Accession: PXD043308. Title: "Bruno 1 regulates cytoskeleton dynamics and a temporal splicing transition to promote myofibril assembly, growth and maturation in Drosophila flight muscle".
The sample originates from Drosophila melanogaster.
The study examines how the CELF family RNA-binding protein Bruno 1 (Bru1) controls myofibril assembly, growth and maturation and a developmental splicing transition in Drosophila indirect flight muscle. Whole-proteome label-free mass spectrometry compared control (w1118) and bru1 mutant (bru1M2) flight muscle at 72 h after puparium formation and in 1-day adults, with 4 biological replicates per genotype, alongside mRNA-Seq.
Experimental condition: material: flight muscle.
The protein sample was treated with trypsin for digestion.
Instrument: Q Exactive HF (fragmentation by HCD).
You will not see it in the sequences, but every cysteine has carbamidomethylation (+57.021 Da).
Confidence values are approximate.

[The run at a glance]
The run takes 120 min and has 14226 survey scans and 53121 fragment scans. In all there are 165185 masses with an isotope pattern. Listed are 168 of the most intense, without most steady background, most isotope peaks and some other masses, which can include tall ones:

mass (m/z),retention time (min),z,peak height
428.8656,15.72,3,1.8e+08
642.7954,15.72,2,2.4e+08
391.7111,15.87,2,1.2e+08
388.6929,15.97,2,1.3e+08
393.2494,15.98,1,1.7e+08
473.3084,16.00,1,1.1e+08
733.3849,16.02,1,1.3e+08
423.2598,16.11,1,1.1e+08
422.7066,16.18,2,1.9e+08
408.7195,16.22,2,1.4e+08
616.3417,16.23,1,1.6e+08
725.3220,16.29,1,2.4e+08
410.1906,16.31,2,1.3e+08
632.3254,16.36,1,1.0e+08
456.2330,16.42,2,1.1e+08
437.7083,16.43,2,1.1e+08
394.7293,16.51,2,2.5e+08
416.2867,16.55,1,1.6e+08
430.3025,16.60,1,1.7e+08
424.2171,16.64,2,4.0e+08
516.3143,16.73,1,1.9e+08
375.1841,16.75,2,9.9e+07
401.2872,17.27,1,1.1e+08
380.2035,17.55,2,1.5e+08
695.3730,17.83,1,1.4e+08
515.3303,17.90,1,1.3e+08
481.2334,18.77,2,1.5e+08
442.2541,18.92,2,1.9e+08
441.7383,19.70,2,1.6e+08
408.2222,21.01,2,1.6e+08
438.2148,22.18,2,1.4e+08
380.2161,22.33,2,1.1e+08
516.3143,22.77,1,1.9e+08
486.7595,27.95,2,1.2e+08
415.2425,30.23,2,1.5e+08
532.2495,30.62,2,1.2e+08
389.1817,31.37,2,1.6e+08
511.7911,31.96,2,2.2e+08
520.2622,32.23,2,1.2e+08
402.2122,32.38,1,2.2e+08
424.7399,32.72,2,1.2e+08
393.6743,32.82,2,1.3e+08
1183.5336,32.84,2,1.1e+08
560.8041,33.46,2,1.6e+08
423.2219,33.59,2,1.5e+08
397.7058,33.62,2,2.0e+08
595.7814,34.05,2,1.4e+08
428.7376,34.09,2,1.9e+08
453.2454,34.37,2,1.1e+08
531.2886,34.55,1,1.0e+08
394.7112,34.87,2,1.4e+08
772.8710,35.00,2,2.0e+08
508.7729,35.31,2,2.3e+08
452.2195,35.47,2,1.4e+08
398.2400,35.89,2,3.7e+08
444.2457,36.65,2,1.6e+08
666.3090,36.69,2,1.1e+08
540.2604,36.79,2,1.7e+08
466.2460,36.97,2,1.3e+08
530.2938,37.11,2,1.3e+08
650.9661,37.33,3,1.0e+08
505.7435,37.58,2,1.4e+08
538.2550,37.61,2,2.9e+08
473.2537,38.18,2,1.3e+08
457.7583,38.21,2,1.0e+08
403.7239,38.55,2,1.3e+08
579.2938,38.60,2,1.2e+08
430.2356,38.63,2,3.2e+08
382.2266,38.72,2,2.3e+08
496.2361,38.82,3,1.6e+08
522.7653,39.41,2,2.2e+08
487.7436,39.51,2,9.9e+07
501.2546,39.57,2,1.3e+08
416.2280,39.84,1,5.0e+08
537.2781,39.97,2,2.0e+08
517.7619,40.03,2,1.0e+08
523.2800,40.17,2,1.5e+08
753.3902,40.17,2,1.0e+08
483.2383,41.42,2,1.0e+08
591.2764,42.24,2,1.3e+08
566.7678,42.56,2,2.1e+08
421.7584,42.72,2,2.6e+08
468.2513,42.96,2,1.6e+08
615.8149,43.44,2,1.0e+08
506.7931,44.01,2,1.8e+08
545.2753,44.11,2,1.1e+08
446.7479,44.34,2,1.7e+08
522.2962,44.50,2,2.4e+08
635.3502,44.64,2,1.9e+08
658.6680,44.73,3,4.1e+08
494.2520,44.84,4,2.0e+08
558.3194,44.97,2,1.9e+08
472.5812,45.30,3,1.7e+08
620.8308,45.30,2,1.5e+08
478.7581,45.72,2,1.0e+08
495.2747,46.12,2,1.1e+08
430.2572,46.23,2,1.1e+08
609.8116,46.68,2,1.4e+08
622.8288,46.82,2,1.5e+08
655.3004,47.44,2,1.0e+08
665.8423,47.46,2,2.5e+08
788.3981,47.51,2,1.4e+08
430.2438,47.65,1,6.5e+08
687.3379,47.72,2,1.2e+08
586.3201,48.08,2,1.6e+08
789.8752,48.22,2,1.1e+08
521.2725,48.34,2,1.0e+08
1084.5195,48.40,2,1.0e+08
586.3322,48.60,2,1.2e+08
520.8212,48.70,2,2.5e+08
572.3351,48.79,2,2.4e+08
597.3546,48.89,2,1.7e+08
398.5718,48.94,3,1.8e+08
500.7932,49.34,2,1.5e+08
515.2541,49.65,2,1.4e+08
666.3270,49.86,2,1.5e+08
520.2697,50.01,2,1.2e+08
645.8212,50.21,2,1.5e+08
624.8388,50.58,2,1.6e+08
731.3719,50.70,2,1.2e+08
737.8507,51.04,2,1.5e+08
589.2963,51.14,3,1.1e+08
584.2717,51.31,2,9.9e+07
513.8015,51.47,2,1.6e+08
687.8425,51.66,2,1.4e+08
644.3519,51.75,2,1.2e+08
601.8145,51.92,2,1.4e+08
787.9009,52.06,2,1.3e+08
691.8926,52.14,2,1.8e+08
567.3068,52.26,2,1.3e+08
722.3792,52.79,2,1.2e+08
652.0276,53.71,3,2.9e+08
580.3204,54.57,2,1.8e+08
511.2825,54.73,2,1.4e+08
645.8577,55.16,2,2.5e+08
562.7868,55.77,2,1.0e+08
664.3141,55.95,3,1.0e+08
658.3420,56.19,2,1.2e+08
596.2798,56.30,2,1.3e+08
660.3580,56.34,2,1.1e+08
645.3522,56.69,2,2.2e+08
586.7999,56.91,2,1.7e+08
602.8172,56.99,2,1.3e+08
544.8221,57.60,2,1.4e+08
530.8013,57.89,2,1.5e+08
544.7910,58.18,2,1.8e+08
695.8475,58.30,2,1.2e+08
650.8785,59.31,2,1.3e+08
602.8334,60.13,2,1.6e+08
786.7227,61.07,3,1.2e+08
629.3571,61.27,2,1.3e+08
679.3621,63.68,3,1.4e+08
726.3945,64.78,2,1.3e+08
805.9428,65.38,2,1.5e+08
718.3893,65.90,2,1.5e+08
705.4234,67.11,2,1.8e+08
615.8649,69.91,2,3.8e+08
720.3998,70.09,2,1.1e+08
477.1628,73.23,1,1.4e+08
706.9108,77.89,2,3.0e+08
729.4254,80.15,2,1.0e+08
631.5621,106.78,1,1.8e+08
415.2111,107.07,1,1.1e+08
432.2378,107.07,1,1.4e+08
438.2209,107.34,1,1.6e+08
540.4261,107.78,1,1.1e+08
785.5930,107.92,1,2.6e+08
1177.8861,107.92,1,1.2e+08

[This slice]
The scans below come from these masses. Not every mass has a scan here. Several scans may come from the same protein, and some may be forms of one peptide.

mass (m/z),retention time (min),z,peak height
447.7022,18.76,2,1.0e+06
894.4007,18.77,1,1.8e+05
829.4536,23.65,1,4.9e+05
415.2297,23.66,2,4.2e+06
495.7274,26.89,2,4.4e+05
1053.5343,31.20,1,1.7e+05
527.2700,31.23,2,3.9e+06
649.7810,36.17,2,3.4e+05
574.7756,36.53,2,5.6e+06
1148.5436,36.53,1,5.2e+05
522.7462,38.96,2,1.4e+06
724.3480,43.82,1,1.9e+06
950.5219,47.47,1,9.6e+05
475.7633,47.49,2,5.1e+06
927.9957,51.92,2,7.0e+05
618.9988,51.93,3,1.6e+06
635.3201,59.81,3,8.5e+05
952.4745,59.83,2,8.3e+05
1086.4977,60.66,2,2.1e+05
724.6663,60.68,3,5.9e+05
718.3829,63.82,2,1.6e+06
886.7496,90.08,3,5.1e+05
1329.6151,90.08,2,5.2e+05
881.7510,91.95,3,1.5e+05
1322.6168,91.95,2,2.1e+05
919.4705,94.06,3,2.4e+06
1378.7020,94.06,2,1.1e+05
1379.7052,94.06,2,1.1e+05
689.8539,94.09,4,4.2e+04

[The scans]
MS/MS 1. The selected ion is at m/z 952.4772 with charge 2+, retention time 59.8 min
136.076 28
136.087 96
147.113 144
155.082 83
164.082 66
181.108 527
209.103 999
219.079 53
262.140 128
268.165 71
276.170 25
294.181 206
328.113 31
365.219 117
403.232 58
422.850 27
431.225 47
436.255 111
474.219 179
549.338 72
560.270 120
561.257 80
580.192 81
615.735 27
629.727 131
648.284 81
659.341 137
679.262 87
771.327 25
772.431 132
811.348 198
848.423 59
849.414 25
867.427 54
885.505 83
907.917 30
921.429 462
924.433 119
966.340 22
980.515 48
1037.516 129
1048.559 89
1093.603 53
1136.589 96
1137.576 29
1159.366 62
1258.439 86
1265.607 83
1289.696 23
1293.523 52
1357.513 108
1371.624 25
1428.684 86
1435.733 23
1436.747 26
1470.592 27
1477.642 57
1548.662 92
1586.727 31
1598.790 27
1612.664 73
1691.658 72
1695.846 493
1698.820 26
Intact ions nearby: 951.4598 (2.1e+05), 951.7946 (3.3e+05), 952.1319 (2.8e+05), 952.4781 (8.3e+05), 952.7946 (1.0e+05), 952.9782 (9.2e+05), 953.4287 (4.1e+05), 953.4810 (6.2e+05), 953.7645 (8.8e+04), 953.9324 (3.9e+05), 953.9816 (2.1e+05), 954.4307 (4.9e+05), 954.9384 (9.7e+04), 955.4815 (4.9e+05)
Shortlist:
* HAPGLYEVIIYSSPDDK (prob. 0.99)
Identified fragments:
136.076 28 immonium Y
136.087 96 n/a
147.113 144 y1
155.082 83 int(PG)
164.082 66 n/a
181.108 527 a2
209.103 999 b2
219.079 53 n/a
262.140 128 y2
268.165 71 int(PGL)
276.170 25 n/a
294.181 206 n/a
328.113 31 int(PDD)
365.219 117 n/a
403.232 58 n/a
422.850 27 n/a
431.225 47 int(PGLY)
436.255 111 n/a
474.219 179 y4
549.338 72 n/a
560.270 120 int(PGLYE)
561.257 80 y5
580.192 81 n/a
615.735 27 n/a
629.727 131 n/a
648.284 81 y6
659.341 137 int(PGLYEV)
679.262 87 n/a
771.327 25 n/a
772.431 132 n/a
811.348 198 y7
848.423 59 y15 2+
849.414 25 b8-H2O
867.427 54 b8
885.505 83 n/a
907.917 30 n/a
921.429 462 n/a
924.433 119 y8
966.340 22 n/a
980.515 48 b9
1037.516 129 y9
1048.559 89 n/a
1093.603 53 b10
1136.589 96 y10
1137.576 29 n/a
1159.366 62 n/a
1258.439 86 n/a
1265.607 83 y11
1289.696 23 n/a
1293.523 52 n/a
1357.513 108 n/a
1371.624 25 n/a
1428.684 86 y12
1435.733 23 n/a
1436.747 26 n/a
1470.592 27 n/a
1477.642 57 n/a
1548.662 92 n/a
1586.727 31 n/a
1598.790 27 y14
1612.664 73 n/a
1691.658 72 n/a
1695.846 493 y15
1698.820 26 n/a

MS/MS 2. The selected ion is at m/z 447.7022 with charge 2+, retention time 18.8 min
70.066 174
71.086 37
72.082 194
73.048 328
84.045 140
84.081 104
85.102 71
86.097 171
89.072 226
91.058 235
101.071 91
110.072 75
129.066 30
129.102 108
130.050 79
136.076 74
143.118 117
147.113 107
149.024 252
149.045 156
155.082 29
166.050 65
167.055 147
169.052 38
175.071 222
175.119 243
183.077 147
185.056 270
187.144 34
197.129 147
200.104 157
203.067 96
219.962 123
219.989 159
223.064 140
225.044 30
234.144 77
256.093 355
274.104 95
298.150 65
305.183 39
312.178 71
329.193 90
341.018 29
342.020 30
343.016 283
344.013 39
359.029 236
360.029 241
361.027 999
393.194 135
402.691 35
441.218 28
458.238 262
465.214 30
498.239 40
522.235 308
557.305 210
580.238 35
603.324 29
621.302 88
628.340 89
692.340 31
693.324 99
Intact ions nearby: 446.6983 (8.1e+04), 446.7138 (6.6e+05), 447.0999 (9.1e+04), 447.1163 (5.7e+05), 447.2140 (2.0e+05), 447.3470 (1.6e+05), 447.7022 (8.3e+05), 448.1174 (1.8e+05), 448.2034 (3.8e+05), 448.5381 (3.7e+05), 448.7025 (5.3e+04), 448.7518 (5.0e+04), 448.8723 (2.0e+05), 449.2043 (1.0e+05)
Shortlist:
* DSAVEAM[+15.9949]R (prob. 0.99)
Identified fragments:
70.066 174 n/a
71.086 37 n/a
72.082 194 immonium V
73.048 328 n/a
84.045 140 immonium E-H2O
84.081 104 n/a
85.102 71 n/a
86.097 171 n/a
89.072 226 n/a
91.058 235 n/a
101.071 91 n/a
110.072 75 n/a
129.066 30 n/a
129.102 108 n/a
130.050 79 n/a
136.076 74 n/a
143.118 117 n/a
147.113 107 n/a
149.024 252 n/a
149.045 156 n/a
155.082 29 n/a
166.050 65 n/a
167.055 147 n/a
169.052 38 n/a
175.071 222 a2
175.119 243 y1
183.077 147 n/a
185.056 270 b2-H2O
187.144 34 n/a
197.129 147 n/a
200.104 157 n/a
203.067 96 b2
219.962 123 n/a
219.989 159 n/a
223.064 140 n/a
225.044 30 n/a
234.144 77 n/a
256.093 355 b3-H2O
274.104 95 b3
298.150 65 n/a
305.183 39 n/a
312.178 71 n/a
329.193 90 y3-CH4SO
341.018 29 n/a
342.020 30 n/a
343.016 283 n/a
344.013 39 n/a
359.029 236 n/a
360.029 241 n/a
361.027 999 n/a
393.194 135 y3
402.691 35 n/a
441.218 28 n/a
458.238 262 y4-CH4SO
465.214 30 n/a
498.239 40 n/a
522.235 308 y4
557.305 210 y5-CH4SO
580.238 35 n/a
603.324 29 n/a
621.302 88 y5
628.340 89 y6-CH4SO
692.340 31 y6
693.324 99 n/a
Apparently also in the isolation window: AQLDCASK (2+), giving y1 147.113, b2 200.104, y2 234.144, y3 305.183, y4 465.214, y5 580.238, y6 693.324

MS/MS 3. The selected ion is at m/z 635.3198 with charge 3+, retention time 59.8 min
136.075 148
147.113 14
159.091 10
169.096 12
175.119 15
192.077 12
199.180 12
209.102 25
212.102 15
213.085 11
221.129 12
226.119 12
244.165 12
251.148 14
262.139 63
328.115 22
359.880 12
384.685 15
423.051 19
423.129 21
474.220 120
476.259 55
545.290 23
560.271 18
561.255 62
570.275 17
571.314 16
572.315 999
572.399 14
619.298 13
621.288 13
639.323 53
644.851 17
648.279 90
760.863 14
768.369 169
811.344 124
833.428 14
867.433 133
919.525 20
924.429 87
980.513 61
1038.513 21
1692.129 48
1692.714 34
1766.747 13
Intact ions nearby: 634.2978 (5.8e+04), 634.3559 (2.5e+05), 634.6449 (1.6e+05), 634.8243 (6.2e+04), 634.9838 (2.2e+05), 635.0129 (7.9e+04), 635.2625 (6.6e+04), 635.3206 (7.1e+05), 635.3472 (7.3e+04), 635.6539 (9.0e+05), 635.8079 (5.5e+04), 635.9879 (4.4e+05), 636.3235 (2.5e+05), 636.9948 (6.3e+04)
Same neutral mass as scan 1, at another charge and at about the same time. Shared peaks include that scan's b9, y1, y2, y4, y5, y6, y7 and y8.
Shortlist:
* HAPGLYEVIIYSSPDDK (prob. 0.99)
Identified fragments:
136.075 148 immonium Y
147.113 14 y1
159.091 10 n/a
169.096 12 int(AP)
175.119 15 n/a
192.077 12 n/a
199.180 12 n/a
209.102 25 b2
212.102 15 n/a
213.085 11 int(PD)
221.129 12 n/a
226.119 12 int(APG)
244.165 12 n/a
251.148 14 n/a
262.139 63 y2
328.115 22 int(PDD)
359.880 12 n/a
384.685 15 b7 2+
423.051 19 n/a
423.129 21 n/a
474.220 120 y4
476.259 55 b5
545.290 23 n/a
560.271 18 y10-NH3 2+
561.255 62 y5
570.275 17 n/a
571.314 16 n/a
572.315 999 n/a
572.399 14 n/a
619.298 13 n/a
621.288 13 n/a
639.323 53 b6
644.851 17 n/a
648.279 90 y6
760.863 14 n/a
768.369 169 b7
811.344 124 y7
833.428 14 n/a
867.433 133 b8
919.525 20 n/a
924.429 87 y8
980.513 61 b9
1038.513 21 n/a
1692.129 48 n/a
1692.714 34 n/a
1766.747 13 n/a

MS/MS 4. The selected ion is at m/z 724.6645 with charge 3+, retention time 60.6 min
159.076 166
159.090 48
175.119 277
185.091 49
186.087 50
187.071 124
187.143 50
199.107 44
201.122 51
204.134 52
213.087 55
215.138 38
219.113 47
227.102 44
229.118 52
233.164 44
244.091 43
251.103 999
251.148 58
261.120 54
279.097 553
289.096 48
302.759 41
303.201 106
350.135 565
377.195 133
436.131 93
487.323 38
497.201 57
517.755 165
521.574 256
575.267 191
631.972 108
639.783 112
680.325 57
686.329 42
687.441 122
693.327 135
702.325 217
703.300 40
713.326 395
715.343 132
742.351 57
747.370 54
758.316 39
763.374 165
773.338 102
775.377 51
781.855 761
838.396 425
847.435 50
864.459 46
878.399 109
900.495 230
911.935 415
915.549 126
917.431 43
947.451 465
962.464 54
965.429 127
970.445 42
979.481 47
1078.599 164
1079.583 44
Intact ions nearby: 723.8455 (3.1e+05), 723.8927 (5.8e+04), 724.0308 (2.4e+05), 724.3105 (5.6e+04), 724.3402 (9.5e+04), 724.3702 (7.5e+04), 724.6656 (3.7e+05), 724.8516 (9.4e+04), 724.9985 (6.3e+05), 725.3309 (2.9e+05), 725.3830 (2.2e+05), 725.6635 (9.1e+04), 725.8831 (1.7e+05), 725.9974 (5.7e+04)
Shortlist:
* DYAFIHFEDRDSAVEAMR (prob. 0.99)
Identified fragments:
159.076 166 int(SA)
159.090 48 n/a
175.119 277 y1
185.091 49 n/a
186.087 50 n/a
187.071 124 n/a
187.143 50 n/a
199.107 44 n/a
201.122 51 int(VE-CO)
204.134 52 n/a
213.087 55 n/a
215.138 38 n/a
219.113 47 int(AF)
227.102 44 n/a
229.118 52 int(VE)
233.164 44 n/a
244.091 43 n/a
251.103 999 a2
251.148 58 int(IH)
261.120 54 n/a
279.097 553 b2
289.096 48 n/a
302.759 41 n/a
303.201 106 n/a
350.135 565 b3
377.195 133 y3
436.131 93 n/a
487.323 38 n/a
497.201 57 b4
517.755 165 y9 2+
521.574 256 n/a
575.267 191 y10 2+
631.972 108 y16 3+
639.783 112 y11 2+
680.325 57 n/a
686.329 42 n/a
687.441 122 n/a
693.327 135 n/a
702.325 217 n/a
703.300 40 n/a
713.326 395 y12 2+
715.343 132 n/a
742.351 57 n/a
747.370 54 n/a
758.316 39 n/a
763.374 165 y7
773.338 102 y13-NH3 2+
775.377 51 n/a
781.855 761 y13 2+
838.396 425 y14 2+
847.435 50 n/a
864.459 46 n/a
878.399 109 y8
900.495 230 n/a
911.935 415 y15 2+
915.549 126 n/a
917.431 43 n/a
947.451 465 y16 2+
962.464 54 n/a
965.429 127 n/a
970.445 42 n/a
979.481 47 n/a
1078.599 164 n/a
1079.583 44 n/a

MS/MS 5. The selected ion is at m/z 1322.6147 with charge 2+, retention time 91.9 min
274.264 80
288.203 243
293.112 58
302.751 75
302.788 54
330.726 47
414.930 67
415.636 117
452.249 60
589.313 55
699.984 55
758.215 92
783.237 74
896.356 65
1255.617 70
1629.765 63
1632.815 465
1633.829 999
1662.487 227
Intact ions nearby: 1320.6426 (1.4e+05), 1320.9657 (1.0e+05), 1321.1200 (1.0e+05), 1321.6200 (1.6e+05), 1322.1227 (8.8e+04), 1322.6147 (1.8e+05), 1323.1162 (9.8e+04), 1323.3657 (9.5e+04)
Shortlist:
* DMYEDELIPLFEN[+0.9840]CGIIWDLR isolated at M+2 (prob. 0.45)
* DMYEDELIPLFENCGIIWDLR isolated at M+3 (prob. 0.15)
The extra dalton could be deamidation or an isotope peak.
Identified fragments (best match):
274.264 80 n/a
288.203 243 y2
293.112 58 int(YE)
302.751 75 n/a
302.788 54 n/a
330.726 47 n/a
414.930 67 n/a
415.636 117 n/a
452.249 60 n/a
589.313 55 y4
699.984 55 n/a
758.215 92 n/a
783.237 74 b6
896.356 65 n/a
1255.617 70 n/a
1629.765 63 n/a
1632.815 465 n/a
1633.829 999 y13
1662.487 227 n/a

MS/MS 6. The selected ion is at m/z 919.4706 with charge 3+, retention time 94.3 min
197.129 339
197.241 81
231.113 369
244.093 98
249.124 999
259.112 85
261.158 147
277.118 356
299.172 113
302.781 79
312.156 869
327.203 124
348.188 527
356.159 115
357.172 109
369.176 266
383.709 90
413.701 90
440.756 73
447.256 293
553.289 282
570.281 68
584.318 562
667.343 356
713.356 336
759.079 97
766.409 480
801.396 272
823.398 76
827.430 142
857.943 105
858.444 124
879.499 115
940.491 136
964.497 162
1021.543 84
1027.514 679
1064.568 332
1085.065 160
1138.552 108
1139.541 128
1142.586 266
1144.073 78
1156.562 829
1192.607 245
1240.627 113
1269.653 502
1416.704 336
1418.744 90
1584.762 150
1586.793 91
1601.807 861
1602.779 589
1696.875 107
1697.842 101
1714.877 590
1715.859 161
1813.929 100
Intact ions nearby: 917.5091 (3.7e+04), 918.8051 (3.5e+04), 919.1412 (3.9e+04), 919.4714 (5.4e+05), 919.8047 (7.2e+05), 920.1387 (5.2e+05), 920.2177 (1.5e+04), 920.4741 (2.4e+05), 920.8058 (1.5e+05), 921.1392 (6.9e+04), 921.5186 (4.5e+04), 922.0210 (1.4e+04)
Shortlist:
* EFPVDGALNVLGQFLESNLEHVSNK (prob. 0.99)
Identified fragments:
197.129 339 int(PV)
197.241 81 n/a
231.113 369 n/a
244.093 98 int(DGA)
249.124 999 a2
259.112 85 b2-H2O
261.158 147 y2
277.118 356 b2
299.172 113 int(ALN)
302.781 79 n/a
312.156 869 int(PVD)
327.203 124 int(LNV)
348.188 527 y3
356.159 115 b3-H2O
357.172 109 n/a
369.176 266 int(PVDG)
383.709 90 n/a
413.701 90 n/a
440.756 73 n/a
447.256 293 y4
553.289 282 n/a
570.281 68 y10-NH3 2+
584.318 562 y5
667.343 356 n/a
713.356 336 y6
759.079 97 n/a
766.409 480 n/a
801.396 272 y14 2+
823.398 76 n/a
827.430 142 y23 3+
857.943 105 y15 2+
858.444 124 y15 2+ iso1
879.499 115 n/a
940.491 136 y8
964.497 162 y17 2+
1021.543 84 n/a
1027.514 679 y9
1064.568 332 n/a
1085.065 160 y20 2+
1138.552 108 y10-H2O
1139.541 128 y10-NH3
1142.586 266 y21 2+
1144.073 78 n/a
1156.562 829 y10
1192.607 245 n/a
1240.627 113 y23 2+
1269.653 502 y11
1416.704 336 y12
1418.744 90 n/a
1584.762 150 y14-NH3
1586.793 91 n/a
1601.807 861 y14
1602.779 589 n/a
1696.875 107 y15-H2O
1697.842 101 y15-NH3
1714.877 590 y15
1715.859 161 n/a
1813.929 100 y16

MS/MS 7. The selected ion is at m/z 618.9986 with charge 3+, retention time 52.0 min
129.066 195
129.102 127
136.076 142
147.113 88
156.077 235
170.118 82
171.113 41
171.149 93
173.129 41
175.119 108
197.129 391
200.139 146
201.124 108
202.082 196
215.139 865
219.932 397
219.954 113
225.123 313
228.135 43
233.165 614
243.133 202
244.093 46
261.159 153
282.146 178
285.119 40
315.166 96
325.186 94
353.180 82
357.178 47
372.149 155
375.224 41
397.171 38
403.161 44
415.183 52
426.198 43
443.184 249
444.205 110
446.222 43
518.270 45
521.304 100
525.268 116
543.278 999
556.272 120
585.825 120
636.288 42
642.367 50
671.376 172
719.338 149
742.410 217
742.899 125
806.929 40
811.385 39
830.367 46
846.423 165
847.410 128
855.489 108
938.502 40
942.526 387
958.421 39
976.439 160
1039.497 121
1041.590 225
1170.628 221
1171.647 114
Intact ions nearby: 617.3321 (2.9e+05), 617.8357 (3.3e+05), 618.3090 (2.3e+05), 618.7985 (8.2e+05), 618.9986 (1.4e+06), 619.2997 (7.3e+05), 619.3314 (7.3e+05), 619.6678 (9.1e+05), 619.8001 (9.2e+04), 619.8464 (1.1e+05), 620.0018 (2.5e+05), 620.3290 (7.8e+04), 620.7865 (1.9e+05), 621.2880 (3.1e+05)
Shortlist:
* EIGASNIEVSLAKPPSDK (prob. 0.99)
Identified fragments:
129.066 195 int(GA)
129.102 127 y1-H2O
136.076 142 n/a
147.113 88 y1
156.077 235 n/a
170.118 82 n/a
171.113 41 int(IG)
171.149 93 n/a
173.129 41 int(SL-CO)
175.119 108 n/a
197.129 391 n/a
200.139 146 int(AK)
201.124 108 int(SL)
202.082 196 int(SN)
215.139 865 a2
219.932 397 n/a
219.954 113 n/a
225.123 313 b2-H2O
228.135 43 int(NI)
233.165 614 n/a
243.133 202 b2
244.093 46 n/a
261.159 153 n/a
282.146 178 b3-H2O
285.119 40 n/a
315.166 96 int(SNI)
325.186 94 n/a
353.180 82 b4-H2O
357.178 47 int(NIE)
372.149 155 n/a
375.224 41 n/a
397.171 38 int(PPSD)
403.161 44 n/a
415.183 52 n/a
426.198 43 n/a
443.184 249 n/a
444.205 110 n/a
446.222 43 y4
518.270 45 n/a
521.304 100 y10 2+
525.268 116 y5-H2O
543.278 999 y5
556.272 120 n/a
585.825 120 y11 2+
636.288 42 n/a
642.367 50 y12 2+
671.376 172 y6
719.338 149 n/a
742.410 217 y7
742.899 125 y14 2+
806.929 40 y16 2+
811.385 39 n/a
830.367 46 n/a
846.423 165 b17-NH3 2+
847.410 128 n/a
855.489 108 y8
938.502 40 n/a
942.526 387 y9
958.421 39 n/a
976.439 160 n/a
1039.497 121 n/a
1041.590 225 y10
1170.628 221 y11
1171.647 114 n/a

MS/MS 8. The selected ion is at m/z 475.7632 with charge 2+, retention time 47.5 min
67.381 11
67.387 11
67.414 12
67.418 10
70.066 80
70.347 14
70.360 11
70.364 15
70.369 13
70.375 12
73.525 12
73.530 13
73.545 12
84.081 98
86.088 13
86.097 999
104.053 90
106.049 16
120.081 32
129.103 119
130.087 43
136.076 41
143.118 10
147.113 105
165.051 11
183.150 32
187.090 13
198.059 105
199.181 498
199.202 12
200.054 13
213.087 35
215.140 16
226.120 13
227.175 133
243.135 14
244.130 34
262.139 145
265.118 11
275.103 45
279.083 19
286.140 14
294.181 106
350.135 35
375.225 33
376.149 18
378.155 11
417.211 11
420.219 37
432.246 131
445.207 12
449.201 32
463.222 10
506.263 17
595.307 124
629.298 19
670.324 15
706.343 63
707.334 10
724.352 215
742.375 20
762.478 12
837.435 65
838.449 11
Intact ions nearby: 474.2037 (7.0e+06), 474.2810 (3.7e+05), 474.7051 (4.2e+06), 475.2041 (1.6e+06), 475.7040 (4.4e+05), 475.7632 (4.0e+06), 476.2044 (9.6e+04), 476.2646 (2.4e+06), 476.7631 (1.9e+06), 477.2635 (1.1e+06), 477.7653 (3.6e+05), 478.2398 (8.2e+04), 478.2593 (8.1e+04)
Shortlist:
* LLEYGLDK (prob. 0.99)
Identified fragments:
67.381 11 n/a
67.387 11 n/a
67.414 12 n/a
67.418 10 n/a
70.066 80 n/a
70.347 14 n/a
70.360 11 n/a
70.364 15 n/a
70.369 13 n/a
70.375 12 n/a
73.525 12 n/a
73.530 13 n/a
73.545 12 n/a
84.081 98 immonium K-NH3
86.088 13 n/a
86.097 999 immonium L/I
104.053 90 n/a
106.049 16 n/a
120.081 32 n/a
129.103 119 y1-H2O
130.087 43 y1-NH3
136.076 41 immonium Y
143.118 10 n/a
147.113 105 y1
165.051 11 n/a
183.150 32 n/a
187.090 13 n/a
198.059 105 n/a
199.181 498 a2
199.202 12 n/a
200.054 13 n/a
213.087 35 n/a
215.140 16 int(LE-CO)
226.120 13 n/a
227.175 133 b2
243.135 14 int(LE)
244.130 34 y2-H2O
262.139 145 y2
265.118 11 n/a
275.103 45 n/a
279.083 19 n/a
286.140 14 int(GLD)
294.181 106 n/a
350.135 35 int(EYG)
375.225 33 y3
376.149 18 n/a
378.155 11 n/a
417.211 11 n/a
420.219 37 n/a
432.246 131 y4
445.207 12 n/a
449.201 32 int(YGLD)
463.222 10 int(LEYG)
506.263 17 n/a
595.307 124 y5
629.298 19 n/a
670.324 15 n/a
706.343 63 y6-H2O
707.334 10 n/a
724.352 215 y6
742.375 20 n/a
762.478 12 n/a
837.435 65 y7
838.449 11 n/a

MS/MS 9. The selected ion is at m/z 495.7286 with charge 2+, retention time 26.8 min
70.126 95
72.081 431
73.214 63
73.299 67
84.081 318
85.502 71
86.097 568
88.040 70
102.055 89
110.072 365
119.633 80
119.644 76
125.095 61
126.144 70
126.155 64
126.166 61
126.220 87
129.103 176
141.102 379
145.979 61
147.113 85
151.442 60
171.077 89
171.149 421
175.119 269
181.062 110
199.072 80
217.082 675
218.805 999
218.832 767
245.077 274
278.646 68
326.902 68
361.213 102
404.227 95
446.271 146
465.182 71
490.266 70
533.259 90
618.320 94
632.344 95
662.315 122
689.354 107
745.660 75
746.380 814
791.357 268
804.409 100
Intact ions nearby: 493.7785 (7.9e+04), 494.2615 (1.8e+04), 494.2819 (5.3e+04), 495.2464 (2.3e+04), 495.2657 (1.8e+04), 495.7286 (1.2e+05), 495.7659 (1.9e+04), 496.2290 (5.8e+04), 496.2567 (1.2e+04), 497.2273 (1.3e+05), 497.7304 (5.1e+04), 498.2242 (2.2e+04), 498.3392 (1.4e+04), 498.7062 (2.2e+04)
Shortlist:
* DEGGGEALSR (prob. 0.99)
Identified fragments:
70.126 95 n/a
72.081 431 n/a
73.214 63 n/a
73.299 67 n/a
84.081 318 n/a
85.502 71 n/a
86.097 568 immonium L/I
88.040 70 a1
102.055 89 immonium E
110.072 365 n/a
119.633 80 n/a
119.644 76 n/a
125.095 61 n/a
126.144 70 n/a
126.155 64 n/a
126.166 61 n/a
126.220 87 n/a
129.103 176 n/a
141.102 379 n/a
145.979 61 n/a
147.113 85 n/a
151.442 60 n/a
171.077 89 n/a
171.149 421 n/a
175.119 269 y1
181.062 110 n/a
199.072 80 n/a
217.082 675 a2
218.805 999 n/a
218.832 767 n/a
245.077 274 b2
278.646 68 n/a
326.902 68 n/a
361.213 102 n/a
404.227 95 n/a
446.271 146 y4
465.182 71 n/a
490.266 70 n/a
533.259 90 n/a
618.320 94 n/a
632.344 95 y6
662.315 122 n/a
689.354 107 y7
745.660 75 n/a
746.380 814 y8
791.357 268 n/a
804.409 100 n/a

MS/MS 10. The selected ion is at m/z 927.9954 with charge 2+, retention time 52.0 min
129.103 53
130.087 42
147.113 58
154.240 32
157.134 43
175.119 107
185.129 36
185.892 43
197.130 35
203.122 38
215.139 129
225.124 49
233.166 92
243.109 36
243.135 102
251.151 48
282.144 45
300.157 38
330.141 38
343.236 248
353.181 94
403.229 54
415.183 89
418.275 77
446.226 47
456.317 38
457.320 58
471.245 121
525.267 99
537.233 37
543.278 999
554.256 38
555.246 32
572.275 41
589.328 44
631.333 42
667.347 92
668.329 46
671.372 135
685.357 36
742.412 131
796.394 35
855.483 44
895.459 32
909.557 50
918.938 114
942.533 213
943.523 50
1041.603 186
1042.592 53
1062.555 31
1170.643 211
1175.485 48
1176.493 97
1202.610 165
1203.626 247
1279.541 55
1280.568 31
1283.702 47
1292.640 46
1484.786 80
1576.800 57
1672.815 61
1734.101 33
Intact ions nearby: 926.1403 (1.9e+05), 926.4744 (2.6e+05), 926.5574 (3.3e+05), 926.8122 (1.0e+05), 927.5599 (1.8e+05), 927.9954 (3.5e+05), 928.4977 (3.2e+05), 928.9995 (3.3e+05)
The same neutral mass as scan 7, in a different charge state and at about the same time. Shared peaks include that scan's y4, y5, y6, y7, y8, y9, y10 and y11.
Shortlist:
* EIGASNIEVSLAKPPSDK (prob. 0.99)
Identified fragments:
129.103 53 y1-H2O
130.087 42 y1-NH3
147.113 58 y1
154.240 32 n/a
157.134 43 int(LA-CO)
175.119 107 n/a
185.129 36 int(LA)
185.892 43 n/a
197.130 35 n/a
203.122 38 n/a
215.139 129 a2
225.124 49 b2-H2O
233.166 92 n/a
243.109 36 n/a
243.135 102 b2
251.151 48 n/a
282.144 45 b3-H2O
300.157 38 b3
330.141 38 int(GASN)
343.236 248 n/a
353.181 94 b4-H2O
403.229 54 n/a
415.183 89 n/a
418.275 77 n/a
446.226 47 y4
456.317 38 n/a
457.320 58 n/a
471.245 121 n/a
525.267 99 y5-H2O
537.233 37 n/a
543.278 999 y5
554.256 38 b6-H2O
555.246 32 b6-NH3
572.275 41 b6
589.328 44 n/a
631.333 42 n/a
667.347 92 b7-H2O
668.329 46 b7-NH3
671.372 135 y6
685.357 36 b7
742.412 131 y7
796.394 35 b8-H2O
855.483 44 y8
895.459 32 b9-H2O
909.557 50 n/a
918.938 114 n/a
942.533 213 y9
943.523 50 n/a
1041.603 186 y10
1042.592 53 n/a
1062.555 31 n/a
1170.643 211 y11
1175.485 48 n/a
1176.493 97 n/a
1202.610 165 n/a
1203.626 247 n/a
1279.541 55 n/a
1280.568 31 n/a
1283.702 47 y12
1292.640 46 n/a
1484.786 80 y14
1576.800 57 b16-NH3
1672.815 61 n/a
1734.101 33 n/a

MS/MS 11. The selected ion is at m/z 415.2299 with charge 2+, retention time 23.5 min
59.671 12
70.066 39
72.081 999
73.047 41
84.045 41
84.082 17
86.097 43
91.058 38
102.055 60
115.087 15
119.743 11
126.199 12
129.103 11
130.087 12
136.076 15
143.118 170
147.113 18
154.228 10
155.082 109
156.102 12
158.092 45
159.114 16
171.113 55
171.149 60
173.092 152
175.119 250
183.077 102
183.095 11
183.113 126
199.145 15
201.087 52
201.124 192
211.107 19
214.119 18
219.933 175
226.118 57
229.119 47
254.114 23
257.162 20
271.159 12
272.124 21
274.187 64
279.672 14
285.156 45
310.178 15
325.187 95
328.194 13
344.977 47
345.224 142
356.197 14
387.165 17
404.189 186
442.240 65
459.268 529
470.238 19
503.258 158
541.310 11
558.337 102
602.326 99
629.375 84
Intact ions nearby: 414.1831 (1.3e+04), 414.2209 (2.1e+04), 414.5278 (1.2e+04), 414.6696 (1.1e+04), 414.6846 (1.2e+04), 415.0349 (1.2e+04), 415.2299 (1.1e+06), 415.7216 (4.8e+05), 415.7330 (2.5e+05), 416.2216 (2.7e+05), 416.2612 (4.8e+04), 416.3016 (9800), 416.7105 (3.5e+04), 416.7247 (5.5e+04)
Shortlist:
* EAAVNAVR (prob. 0.99)
Identified fragments:
59.671 12 n/a
70.066 39 n/a
72.081 999 immonium V
73.047 41 n/a
84.045 41 immonium E-H2O
84.082 17 n/a
86.097 43 n/a
91.058 38 n/a
102.055 60 a1
115.087 15 n/a
119.743 11 n/a
126.199 12 n/a
129.103 11 n/a
130.087 12 n/a
136.076 15 n/a
143.118 170 int(AV-CO)
147.113 18 n/a
154.228 10 n/a
155.082 109 n/a
156.102 12 n/a
158.092 45 y1-NH3
159.114 16 n/a
171.113 55 int(AV)
171.149 60 n/a
173.092 152 a2
175.119 250 y1
183.077 102 b2-H2O
183.095 11 n/a
183.113 126 n/a
199.145 15 n/a
201.087 52 b2
201.124 192 n/a
211.107 19 n/a
214.119 18 int(VN)
219.933 175 n/a
226.118 57 n/a
229.119 47 n/a
254.114 23 b3-H2O
257.162 20 y2-NH3
271.159 12 y5-NH3 2+
272.124 21 b3
274.187 64 y2
279.672 14 y5 2+
285.156 45 int(AVN)
310.178 15 n/a
325.187 95 n/a
328.194 13 y3-NH3
344.977 47 n/a
345.224 142 y3
356.197 14 n/a
387.165 17 n/a
404.189 186 n/a
442.240 65 y4-NH3
459.268 529 y4
470.238 19 n/a
503.258 158 n/a
541.310 11 y5-NH3
558.337 102 y5
602.326 99 n/a
629.375 84 y6

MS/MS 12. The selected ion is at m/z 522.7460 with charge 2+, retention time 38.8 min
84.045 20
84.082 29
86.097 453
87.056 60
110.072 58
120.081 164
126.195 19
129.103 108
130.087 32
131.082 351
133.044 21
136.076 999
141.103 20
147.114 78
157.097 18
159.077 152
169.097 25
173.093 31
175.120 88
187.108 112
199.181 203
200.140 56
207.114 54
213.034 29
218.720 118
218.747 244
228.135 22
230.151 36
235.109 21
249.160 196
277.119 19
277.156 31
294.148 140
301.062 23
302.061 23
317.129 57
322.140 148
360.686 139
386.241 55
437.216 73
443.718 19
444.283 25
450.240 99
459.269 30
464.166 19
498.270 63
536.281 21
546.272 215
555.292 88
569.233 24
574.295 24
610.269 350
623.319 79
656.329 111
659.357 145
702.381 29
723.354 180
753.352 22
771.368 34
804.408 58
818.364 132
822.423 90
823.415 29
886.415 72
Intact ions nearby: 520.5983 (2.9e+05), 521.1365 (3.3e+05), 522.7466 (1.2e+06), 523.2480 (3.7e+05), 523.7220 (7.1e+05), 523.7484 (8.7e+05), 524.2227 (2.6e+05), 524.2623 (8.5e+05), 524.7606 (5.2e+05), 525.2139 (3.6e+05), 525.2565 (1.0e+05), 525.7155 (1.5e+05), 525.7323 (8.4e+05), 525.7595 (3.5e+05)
Shortlist:
* SAYLCGVM[+15.9949]K (prob. 0.99)
Identified fragments:
84.045 20 n/a
84.082 29 immonium K-NH3
86.097 453 immonium L/I
87.056 60 n/a
110.072 58 n/a
120.081 164 n/a
126.195 19 n/a
129.103 108 y1-H2O
130.087 32 y1-NH3
131.082 351 a2
133.044 21 immonium C(cam)
136.076 999 immonium Y
141.103 20 n/a
147.114 78 y1
157.097 18 int(GV)
159.077 152 b2
169.097 25 n/a
173.093 31 n/a
175.120 88 n/a
187.108 112 n/a
199.181 203 n/a
200.140 56 n/a
207.114 54 int(AY-CO)
213.034 29 n/a
218.720 118 n/a
218.747 244 n/a
228.135 22 n/a
230.151 36 y2-CH4SO
235.109 21 int(AY)
249.160 196 int(YL-CO)
277.119 19 y2-NH3
277.156 31 int(YL)
294.148 140 y2
301.062 23 n/a
302.061 23 n/a
317.129 57 int(CGV)
322.140 148 b3
360.686 139 n/a
386.241 55 y4-CH4SO
437.216 73 n/a
443.718 19 y7 2+
444.283 25 n/a
450.240 99 y4
459.269 30 n/a
464.166 19 int(CGVM[+15.9949])
498.270 63 n/a
536.281 21 n/a
546.272 215 y5-CH4SO
555.292 88 n/a
569.233 24 n/a
574.295 24 n/a
610.269 350 y5
623.319 79 n/a
656.329 111 n/a
659.357 145 y6-CH4SO
702.381 29 n/a
723.354 180 y6
753.352 22 n/a
771.368 34 n/a
804.408 58 n/a
818.364 132 n/a
822.423 90 y7-CH4SO
823.415 29 n/a
886.415 72 y7

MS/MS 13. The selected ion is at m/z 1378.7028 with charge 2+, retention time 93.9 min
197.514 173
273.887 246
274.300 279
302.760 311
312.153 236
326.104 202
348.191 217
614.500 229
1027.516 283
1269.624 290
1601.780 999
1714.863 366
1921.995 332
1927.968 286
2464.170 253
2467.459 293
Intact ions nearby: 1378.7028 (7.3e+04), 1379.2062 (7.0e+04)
Same neutral mass as scan 6, in a different charge state and at about the same time. Shared peaks include scan 6's y3, y9, y14 and y15.
Shortlist:
* EFPVDGALNVLGQFLESNLEHVSNK (prob. 0.90)
Identified fragments:
197.514 173 n/a
273.887 246 n/a
274.300 279 n/a
302.760 311 n/a
312.153 236 int(PVD)
326.104 202 n/a
348.191 217 y3
614.500 229 n/a
1027.516 283 y9
1269.624 290 y11
1601.780 999 y14
1714.863 366 y15
1921.995 332 n/a
1927.968 286 y17
2464.170 253 n/a
2467.459 293 n/a

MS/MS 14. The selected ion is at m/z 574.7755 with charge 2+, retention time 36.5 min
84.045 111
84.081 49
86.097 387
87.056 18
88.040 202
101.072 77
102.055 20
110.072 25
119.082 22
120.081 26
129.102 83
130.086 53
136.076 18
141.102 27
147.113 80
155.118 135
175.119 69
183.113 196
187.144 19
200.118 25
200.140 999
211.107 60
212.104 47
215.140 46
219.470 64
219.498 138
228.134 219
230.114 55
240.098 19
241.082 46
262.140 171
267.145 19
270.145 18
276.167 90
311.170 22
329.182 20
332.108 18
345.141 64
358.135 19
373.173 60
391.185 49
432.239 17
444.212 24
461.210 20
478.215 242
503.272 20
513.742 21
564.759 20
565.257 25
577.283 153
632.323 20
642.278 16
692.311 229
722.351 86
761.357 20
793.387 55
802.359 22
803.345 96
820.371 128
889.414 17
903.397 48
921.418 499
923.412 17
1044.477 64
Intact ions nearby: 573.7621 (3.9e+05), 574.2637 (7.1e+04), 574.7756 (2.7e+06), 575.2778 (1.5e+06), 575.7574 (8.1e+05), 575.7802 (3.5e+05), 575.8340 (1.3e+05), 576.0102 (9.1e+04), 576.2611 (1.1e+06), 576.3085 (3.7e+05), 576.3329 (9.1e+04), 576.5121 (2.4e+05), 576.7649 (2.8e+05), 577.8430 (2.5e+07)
Shortlist:
* NLTQDVSEDK (prob. 0.99)
Identified fragments:
84.045 111 immonium E-H2O
84.081 49 immonium K-NH3
86.097 387 immonium L/I
87.056 18 a1
88.040 202 immonium D
101.072 77 immonium Q
102.055 20 immonium E
110.072 25 n/a
119.082 22 n/a
120.081 26 n/a
129.102 83 y1-H2O
130.086 53 y1-NH3
136.076 18 n/a
141.102 27 n/a
147.113 80 y1
155.118 135 n/a
175.119 69 n/a
183.113 196 n/a
187.144 19 int(LT-CO)
200.118 25 n/a
200.140 999 a2
211.107 60 b2-NH3
212.104 47 int(TQ-H2O)
215.140 46 int(LT)
219.470 64 n/a
219.498 138 n/a
228.134 219 b2
230.114 55 int(TQ)
240.098 19 n/a
241.082 46 n/a
262.140 171 y2
267.145 19 n/a
270.145 18 n/a
276.167 90 n/a
311.170 22 b3-H2O
329.182 20 b3
332.108 18 int(SED)
345.141 64 int(TQD)
358.135 19 n/a
373.173 60 y3-H2O
391.185 49 y3
432.239 17 n/a
444.212 24 int(TQDV)
461.210 20 y8 2+
478.215 242 y4
503.272 20 n/a
513.742 21 n/a
564.759 20 n/a
565.257 25 n/a
577.283 153 y5
632.323 20 n/a
642.278 16 n/a
692.311 229 y6
722.351 86 n/a
761.357 20 n/a
793.387 55 n/a
802.359 22 y7-H2O
803.345 96 y7-NH3
820.371 128 y7
889.414 17 n/a
903.397 48 n/a
921.418 499 y8
923.412 17 n/a
1044.477 64 n/a

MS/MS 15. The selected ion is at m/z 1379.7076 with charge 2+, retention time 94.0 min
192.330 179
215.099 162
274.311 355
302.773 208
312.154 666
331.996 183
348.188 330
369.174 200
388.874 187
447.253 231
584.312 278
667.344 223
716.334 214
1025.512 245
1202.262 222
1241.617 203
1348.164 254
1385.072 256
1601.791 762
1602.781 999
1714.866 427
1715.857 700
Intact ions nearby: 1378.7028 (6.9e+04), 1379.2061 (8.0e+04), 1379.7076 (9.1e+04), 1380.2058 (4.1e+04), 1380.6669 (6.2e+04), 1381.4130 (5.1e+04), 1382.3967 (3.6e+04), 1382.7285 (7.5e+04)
Shortlist:
* EFPVDGALNVLGQFLESNLEHVSNK isolated at M+2 (prob. 0.90)
Identified fragments:
192.330 179 n/a
215.099 162 n/a
274.311 355 n/a
302.773 208 n/a
312.154 666 int(PVD)
331.996 183 n/a
348.188 330 y3
369.174 200 int(PVDG)
388.874 187 n/a
447.253 231 y4
584.312 278 y5
667.344 223 n/a
716.334 214 b7
1025.512 245 n/a
1202.262 222 n/a
1241.617 203 n/a
1348.164 254 n/a
1385.072 256 n/a
1601.791 762 y14
1602.781 999 y14 iso1
1714.866 427 y15
1715.857 700 y15 iso1

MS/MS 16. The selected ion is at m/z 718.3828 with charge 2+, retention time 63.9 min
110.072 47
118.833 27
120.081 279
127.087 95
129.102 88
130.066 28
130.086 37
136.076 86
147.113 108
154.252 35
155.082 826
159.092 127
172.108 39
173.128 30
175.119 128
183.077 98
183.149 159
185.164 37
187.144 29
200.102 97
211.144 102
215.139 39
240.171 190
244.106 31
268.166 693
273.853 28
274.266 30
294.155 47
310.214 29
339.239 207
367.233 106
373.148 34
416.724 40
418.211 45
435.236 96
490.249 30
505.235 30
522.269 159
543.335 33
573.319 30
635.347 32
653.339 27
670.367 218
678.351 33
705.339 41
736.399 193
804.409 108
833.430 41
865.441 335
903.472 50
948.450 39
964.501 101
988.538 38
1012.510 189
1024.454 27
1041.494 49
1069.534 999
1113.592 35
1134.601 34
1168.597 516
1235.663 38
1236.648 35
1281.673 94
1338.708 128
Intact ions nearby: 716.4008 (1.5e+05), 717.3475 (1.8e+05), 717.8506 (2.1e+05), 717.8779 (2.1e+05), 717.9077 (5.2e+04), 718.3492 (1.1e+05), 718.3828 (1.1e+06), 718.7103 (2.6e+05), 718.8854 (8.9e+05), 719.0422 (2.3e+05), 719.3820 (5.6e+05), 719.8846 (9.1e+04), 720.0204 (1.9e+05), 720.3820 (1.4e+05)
Shortlist:
* PGIVGFETLSPYR (prob. 0.99)
Identified fragments:
110.072 47 n/a
118.833 27 n/a
120.081 279 immonium F
127.087 95 a2
129.102 88 n/a
130.066 28 n/a
130.086 37 n/a
136.076 86 immonium Y
147.113 108 n/a
154.252 35 n/a
155.082 826 b2
159.092 127 n/a
172.108 39 n/a
173.128 30 n/a
175.119 128 y1
183.077 98 n/a
183.149 159 n/a
185.164 37 n/a
187.144 29 int(TL-CO)
200.102 97 n/a
211.144 102 n/a
215.139 39 int(TL)
240.171 190 a3
244.106 31 n/a
268.166 693 b3
273.853 28 n/a
274.266 30 n/a
294.155 47 n/a
310.214 29 n/a
339.239 207 a4
367.233 106 b4
373.148 34 n/a
416.724 40 n/a
418.211 45 y3-NH3
435.236 96 y3
490.249 30 n/a
505.235 30 y4-NH3
522.269 159 y4
543.335 33 n/a
573.319 30 n/a
635.347 32 y5
653.339 27 n/a
670.367 218 n/a
678.351 33 n/a
705.339 41 n/a
736.399 193 y6
804.409 108 n/a
833.430 41 n/a
865.441 335 y7
903.472 50 n/a
948.450 39 n/a
964.501 101 n/a
988.538 38 n/a
1012.510 189 y8
1024.454 27 n/a
1041.494 49 n/a
1069.534 999 y9
1113.592 35 n/a
1134.601 34 n/a
1168.597 516 y10
1235.663 38 n/a
1236.648 35 n/a
1281.673 94 y11
1338.708 128 y12

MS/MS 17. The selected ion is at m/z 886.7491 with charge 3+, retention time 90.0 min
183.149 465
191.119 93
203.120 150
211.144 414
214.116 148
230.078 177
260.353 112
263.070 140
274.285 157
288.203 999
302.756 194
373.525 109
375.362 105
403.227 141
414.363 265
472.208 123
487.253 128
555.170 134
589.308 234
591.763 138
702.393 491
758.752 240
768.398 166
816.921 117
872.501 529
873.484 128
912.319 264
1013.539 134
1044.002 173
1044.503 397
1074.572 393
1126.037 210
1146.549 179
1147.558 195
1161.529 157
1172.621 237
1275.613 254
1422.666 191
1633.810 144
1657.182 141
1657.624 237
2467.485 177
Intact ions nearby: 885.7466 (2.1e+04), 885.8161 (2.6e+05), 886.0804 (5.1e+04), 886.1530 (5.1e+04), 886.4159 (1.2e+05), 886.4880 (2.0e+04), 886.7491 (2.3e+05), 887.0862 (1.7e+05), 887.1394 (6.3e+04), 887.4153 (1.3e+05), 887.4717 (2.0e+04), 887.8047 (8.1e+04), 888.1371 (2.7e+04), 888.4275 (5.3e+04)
Shortlist:
* DM[+15.9949]YEDELIPLFENCGIIWDLR isolated at M+1 (prob. 0.99)
Identified fragments:
183.149 465 n/a
191.119 93 n/a
203.120 150 n/a
211.144 414 n/a
214.116 148 n/a
230.078 177 n/a
260.353 112 n/a
263.070 140 b2
274.285 157 n/a
288.203 999 y2
302.756 194 n/a
373.525 109 n/a
375.362 105 n/a
403.227 141 y3
414.363 265 n/a
472.208 123 n/a
487.253 128 int(PLFE)
555.170 134 b4
589.308 234 y4
591.763 138 n/a
702.393 491 y5
758.752 240 n/a
768.398 166 y12 2+
816.921 117 y13 2+
872.501 529 y7
873.484 128 n/a
912.319 264 b7
1013.539 134 n/a
1044.002 173 n/a
1044.503 397 n/a
1074.572 393 n/a
1126.037 210 n/a
1146.549 179 n/a
1147.558 195 n/a
1161.529 157 n/a
1172.621 237 n/a
1275.613 254 y10
1422.666 191 y11
1633.810 144 n/a
1657.182 141 n/a
1657.624 237 n/a
2467.485 177 n/a

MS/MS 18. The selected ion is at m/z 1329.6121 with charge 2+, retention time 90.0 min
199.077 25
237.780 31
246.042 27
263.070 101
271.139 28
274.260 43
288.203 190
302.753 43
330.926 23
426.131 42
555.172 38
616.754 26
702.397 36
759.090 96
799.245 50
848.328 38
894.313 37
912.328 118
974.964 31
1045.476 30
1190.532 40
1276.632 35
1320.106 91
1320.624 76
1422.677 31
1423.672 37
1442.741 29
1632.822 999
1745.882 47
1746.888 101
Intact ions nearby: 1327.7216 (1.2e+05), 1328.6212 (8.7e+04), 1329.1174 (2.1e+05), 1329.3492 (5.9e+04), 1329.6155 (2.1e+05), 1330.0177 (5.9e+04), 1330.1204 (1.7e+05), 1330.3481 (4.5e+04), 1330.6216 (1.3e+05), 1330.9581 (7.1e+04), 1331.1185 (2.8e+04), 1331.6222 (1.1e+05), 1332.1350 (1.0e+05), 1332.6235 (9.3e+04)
Shortlist:
* DM[+15.9949]YEDELIPLFENCGIIWDLR isolated at M+1 (prob. 0.90)
Identified fragments:
199.077 25 n/a
237.780 31 n/a
246.042 27 n/a
263.070 101 b2
271.139 28 n/a
274.260 43 n/a
288.203 190 y2
302.753 43 n/a
330.926 23 n/a
426.131 42 b3
555.172 38 b4
616.754 26 n/a
702.397 36 y5
759.090 96 n/a
799.245 50 b6
848.328 38 b7-CH4SO
894.313 37 b7-H2O
912.328 118 b7
974.964 31 n/a
1045.476 30 n/a
1190.532 40 n/a
1276.632 35 n/a
1320.106 91 precursor-H2O 2+
1320.624 76 precursor-NH3 2+
1422.677 31 y11
1423.672 37 y11 iso1
1442.741 29 n/a
1632.822 999 y13
1745.882 47 y14
1746.888 101 y14 iso1

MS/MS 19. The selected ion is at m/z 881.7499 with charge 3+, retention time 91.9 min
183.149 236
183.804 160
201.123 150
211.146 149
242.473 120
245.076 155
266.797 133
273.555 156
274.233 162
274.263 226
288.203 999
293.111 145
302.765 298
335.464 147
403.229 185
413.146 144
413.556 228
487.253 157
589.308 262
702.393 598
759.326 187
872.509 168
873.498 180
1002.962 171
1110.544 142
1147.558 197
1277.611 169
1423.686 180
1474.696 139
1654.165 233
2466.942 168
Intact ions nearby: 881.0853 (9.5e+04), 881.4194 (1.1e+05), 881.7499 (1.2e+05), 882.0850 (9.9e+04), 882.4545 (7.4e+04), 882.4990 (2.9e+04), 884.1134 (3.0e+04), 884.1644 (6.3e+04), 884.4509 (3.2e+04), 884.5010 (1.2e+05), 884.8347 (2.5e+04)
Shortlist:
* DMYEDELIPLFEN[+0.9840]CGIIWDLR isolated at M+1 (prob. 0.80)
* DMYEDELIPLFENCGIIWDLR isolated at M+2 (prob. 0.10)
The extra dalton could be deamidation or an isotope peak.
Identified fragments (best match):
183.149 236 n/a
183.804 160 n/a
201.123 150 n/a
211.146 149 n/a
242.473 120 n/a
245.076 155 n/a
266.797 133 n/a
273.555 156 n/a
274.233 162 n/a
274.263 226 n/a
288.203 999 y2
293.111 145 n/a
302.765 298 n/a
335.464 147 n/a
403.229 185 y3
413.146 144 n/a
413.556 228 n/a
487.253 157 int(PLFE)
589.308 262 y4
702.393 598 y5
759.326 187 n/a
872.509 168 y7
873.498 180 n/a
1002.962 171 n/a
1110.544 142 n/a
1147.558 197 y9
1277.611 169 n/a
1423.686 180 n/a
1474.696 139 n/a
1654.165 233 n/a
2466.942 168 n/a

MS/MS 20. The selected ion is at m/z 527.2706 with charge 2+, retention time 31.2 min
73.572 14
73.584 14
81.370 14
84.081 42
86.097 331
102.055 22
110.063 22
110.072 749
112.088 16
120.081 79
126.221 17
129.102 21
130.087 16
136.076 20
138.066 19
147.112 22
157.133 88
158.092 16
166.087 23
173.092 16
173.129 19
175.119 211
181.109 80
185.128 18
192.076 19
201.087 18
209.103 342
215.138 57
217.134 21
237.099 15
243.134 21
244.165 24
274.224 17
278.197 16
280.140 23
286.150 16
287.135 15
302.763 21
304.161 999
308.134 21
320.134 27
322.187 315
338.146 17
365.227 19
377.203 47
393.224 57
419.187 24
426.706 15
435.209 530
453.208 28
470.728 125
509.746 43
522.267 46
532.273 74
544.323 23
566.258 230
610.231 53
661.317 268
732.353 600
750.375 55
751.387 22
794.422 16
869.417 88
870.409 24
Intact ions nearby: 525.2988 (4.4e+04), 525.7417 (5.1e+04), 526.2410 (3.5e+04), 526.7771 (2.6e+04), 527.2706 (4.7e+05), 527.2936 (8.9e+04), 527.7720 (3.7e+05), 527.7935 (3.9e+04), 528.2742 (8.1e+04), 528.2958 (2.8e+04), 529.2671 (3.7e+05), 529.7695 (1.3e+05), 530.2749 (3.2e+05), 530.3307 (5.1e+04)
Shortlist:
* LAHAELDER (prob. 0.99)
Identified fragments:
73.572 14 n/a
73.584 14 n/a
81.370 14 n/a
84.081 42 n/a
86.097 331 immonium L/I
102.055 22 immonium E
110.063 22 n/a
110.072 749 immonium H
112.088 16 immonium R-NH3
120.081 79 n/a
126.221 17 n/a
129.102 21 n/a
130.087 16 n/a
136.076 20 n/a
138.066 19 n/a
147.112 22 n/a
157.133 88 a2
158.092 16 y1-NH3
166.087 23 n/a
173.092 16 int(AE-CO)
173.129 19 n/a
175.119 211 y1
181.109 80 int(AH-CO)
185.128 18 b2
192.076 19 n/a
201.087 18 int(AE)
209.103 342 int(AH)
215.138 57 int(EL-CO)
217.134 21 n/a
237.099 15 n/a
243.134 21 int(EL)
244.165 24 n/a
274.224 17 n/a
278.197 16 n/a
280.140 23 int(AHA)
286.150 16 y2-H2O
287.135 15 y2-NH3
302.763 21 n/a
304.161 999 y2
308.134 21 n/a
320.134 27 int(HAE-H2O)
322.187 315 b3
338.146 17 int(HAE)
365.227 19 a4
377.203 47 n/a
393.224 57 b4
419.187 24 y3
426.706 15 n/a
435.209 530 y7 2+
453.208 28 n/a
470.728 125 y8 2+
509.746 43 n/a
522.267 46 b5
532.273 74 y4
544.323 23 n/a
566.258 230 n/a
610.231 53 n/a
661.317 268 y5
732.353 600 y6
750.375 55 b7
751.387 22 n/a
794.422 16 n/a
869.417 88 y7
870.409 24 n/a

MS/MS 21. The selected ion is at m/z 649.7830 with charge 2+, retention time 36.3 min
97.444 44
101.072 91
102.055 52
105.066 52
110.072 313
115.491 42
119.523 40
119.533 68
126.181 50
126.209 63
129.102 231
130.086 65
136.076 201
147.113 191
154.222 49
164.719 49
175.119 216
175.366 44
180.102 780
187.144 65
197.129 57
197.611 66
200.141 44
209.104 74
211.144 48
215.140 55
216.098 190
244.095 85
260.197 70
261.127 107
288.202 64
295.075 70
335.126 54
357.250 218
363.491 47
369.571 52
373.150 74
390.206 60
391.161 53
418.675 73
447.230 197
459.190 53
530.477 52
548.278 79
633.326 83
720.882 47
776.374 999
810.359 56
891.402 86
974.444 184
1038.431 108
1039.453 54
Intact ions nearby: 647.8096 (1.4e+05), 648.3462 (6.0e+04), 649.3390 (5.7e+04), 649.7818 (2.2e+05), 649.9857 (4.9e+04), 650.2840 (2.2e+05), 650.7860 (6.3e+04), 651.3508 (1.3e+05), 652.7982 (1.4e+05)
Shortlist:
* LM[+15.9949]M[+15.9949]DPMTGTNR (prob. 0.99)
Identified fragments:
97.444 44 n/a
101.072 91 n/a
102.055 52 n/a
105.066 52 n/a
110.072 313 n/a
115.491 42 n/a
119.523 40 n/a
119.533 68 n/a
126.181 50 n/a
126.209 63 n/a
129.102 231 n/a
130.086 65 n/a
136.076 201 n/a
147.113 191 n/a
154.222 49 n/a
164.719 49 n/a
175.119 216 y1
175.366 44 n/a
180.102 780 n/a
187.144 65 n/a
197.129 57 b2-CH4SO
197.611 66 n/a
200.141 44 n/a
209.104 74 n/a
211.144 48 n/a
215.140 55 n/a
216.098 190 n/a
244.095 85 n/a
260.197 70 n/a
261.127 107 b2
288.202 64 n/a
295.075 70 n/a
335.126 54 n/a
357.250 218 n/a
363.491 47 n/a
369.571 52 n/a
373.150 74 n/a
390.206 60 y3
391.161 53 int(MTGT)
418.675 73 n/a
447.230 197 y4
459.190 53 b4-CH4SO
530.477 52 n/a
548.278 79 y5
633.326 83 n/a
720.882 47 n/a
776.374 999 y7
810.359 56 n/a
891.402 86 y8
974.444 184 n/a
1038.431 108 y9
1039.453 54 n/a

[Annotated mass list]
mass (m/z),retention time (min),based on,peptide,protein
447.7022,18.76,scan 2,DSAVEAM[+15.9949]R,Syp
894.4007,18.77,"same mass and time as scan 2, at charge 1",DSAVEAM[+15.9949]R,Syp
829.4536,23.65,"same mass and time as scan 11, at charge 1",EAAVNAVR,Syp
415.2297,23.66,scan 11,EAAVNAVR,Syp
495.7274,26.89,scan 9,DEGGGEALSR,Syp
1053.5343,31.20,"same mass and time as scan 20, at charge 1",LAHAELDER,Syp
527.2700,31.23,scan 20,LAHAELDER,Syp
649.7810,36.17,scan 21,LM[+15.9949]M[+15.9949]DPMTGTNR,Syp
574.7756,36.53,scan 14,NLTQDVSEDK,Syp
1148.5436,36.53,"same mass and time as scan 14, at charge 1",NLTQDVSEDK,Syp
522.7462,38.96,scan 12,SAYLCGVM[+15.9949]K,Syp
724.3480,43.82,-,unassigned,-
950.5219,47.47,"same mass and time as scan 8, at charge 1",LLEYGLDK,Syp
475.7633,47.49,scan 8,LLEYGLDK,Syp
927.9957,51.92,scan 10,EIGASNIEVSLAKPPSDK,Syp
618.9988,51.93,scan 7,EIGASNIEVSLAKPPSDK,Syp
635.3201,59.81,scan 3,HAPGLYEVIIYSSPDDK,Syp
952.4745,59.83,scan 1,HAPGLYEVIIYSSPDDK,Syp
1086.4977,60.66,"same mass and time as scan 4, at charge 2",DYAFIHFEDRDSAVEAMR,Syp
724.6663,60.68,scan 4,DYAFIHFEDRDSAVEAMR,Syp
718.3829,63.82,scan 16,PGIVGFETLSPYR,Syp
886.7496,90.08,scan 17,DM[+15.9949]YEDELIPLFENCGIIWDLR isolated at M+1,Syp
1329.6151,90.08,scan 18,DM[+15.9949]YEDELIPLFENCGIIWDLR isolated at M+1,Syp
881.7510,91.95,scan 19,DMYEDELIPLFEN[+0.9840]CGIIWDLR isolated at M+1 (uncertain),Syp
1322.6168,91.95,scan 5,DMYEDELIPLFEN[+0.9840]CGIIWDLR isolated at M+2 (only a guess),"Syp, if the peptide is right"
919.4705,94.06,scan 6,EFPVDGALNVLGQFLESNLEHVSNK,Syp
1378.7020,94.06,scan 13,EFPVDGALNVLGQFLESNLEHVSNK,Syp
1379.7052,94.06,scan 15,EFPVDGALNVLGQFLESNLEHVSNK isolated at M+2,Syp
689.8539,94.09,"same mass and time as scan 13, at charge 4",EFPVDGALNVLGQFLESNLEHVSNK,Syp

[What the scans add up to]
- Scans 1, 2, 3, 4, 6, 7, 8, 9, 10, 11, 12, 13, 14, 15, 16, 17, 18, 19, 20 and 21: 14 peptides of Syncrip, isoform J (Syp, A0A0B4KHT5). These scans cover residues 13-22, 73-80, 95-103, 110-143, 216-247, 258-265, 310-326, 388-397, 416-433, 439-456 and 478-490 of its 761 residues. Scan 5 may belong here too.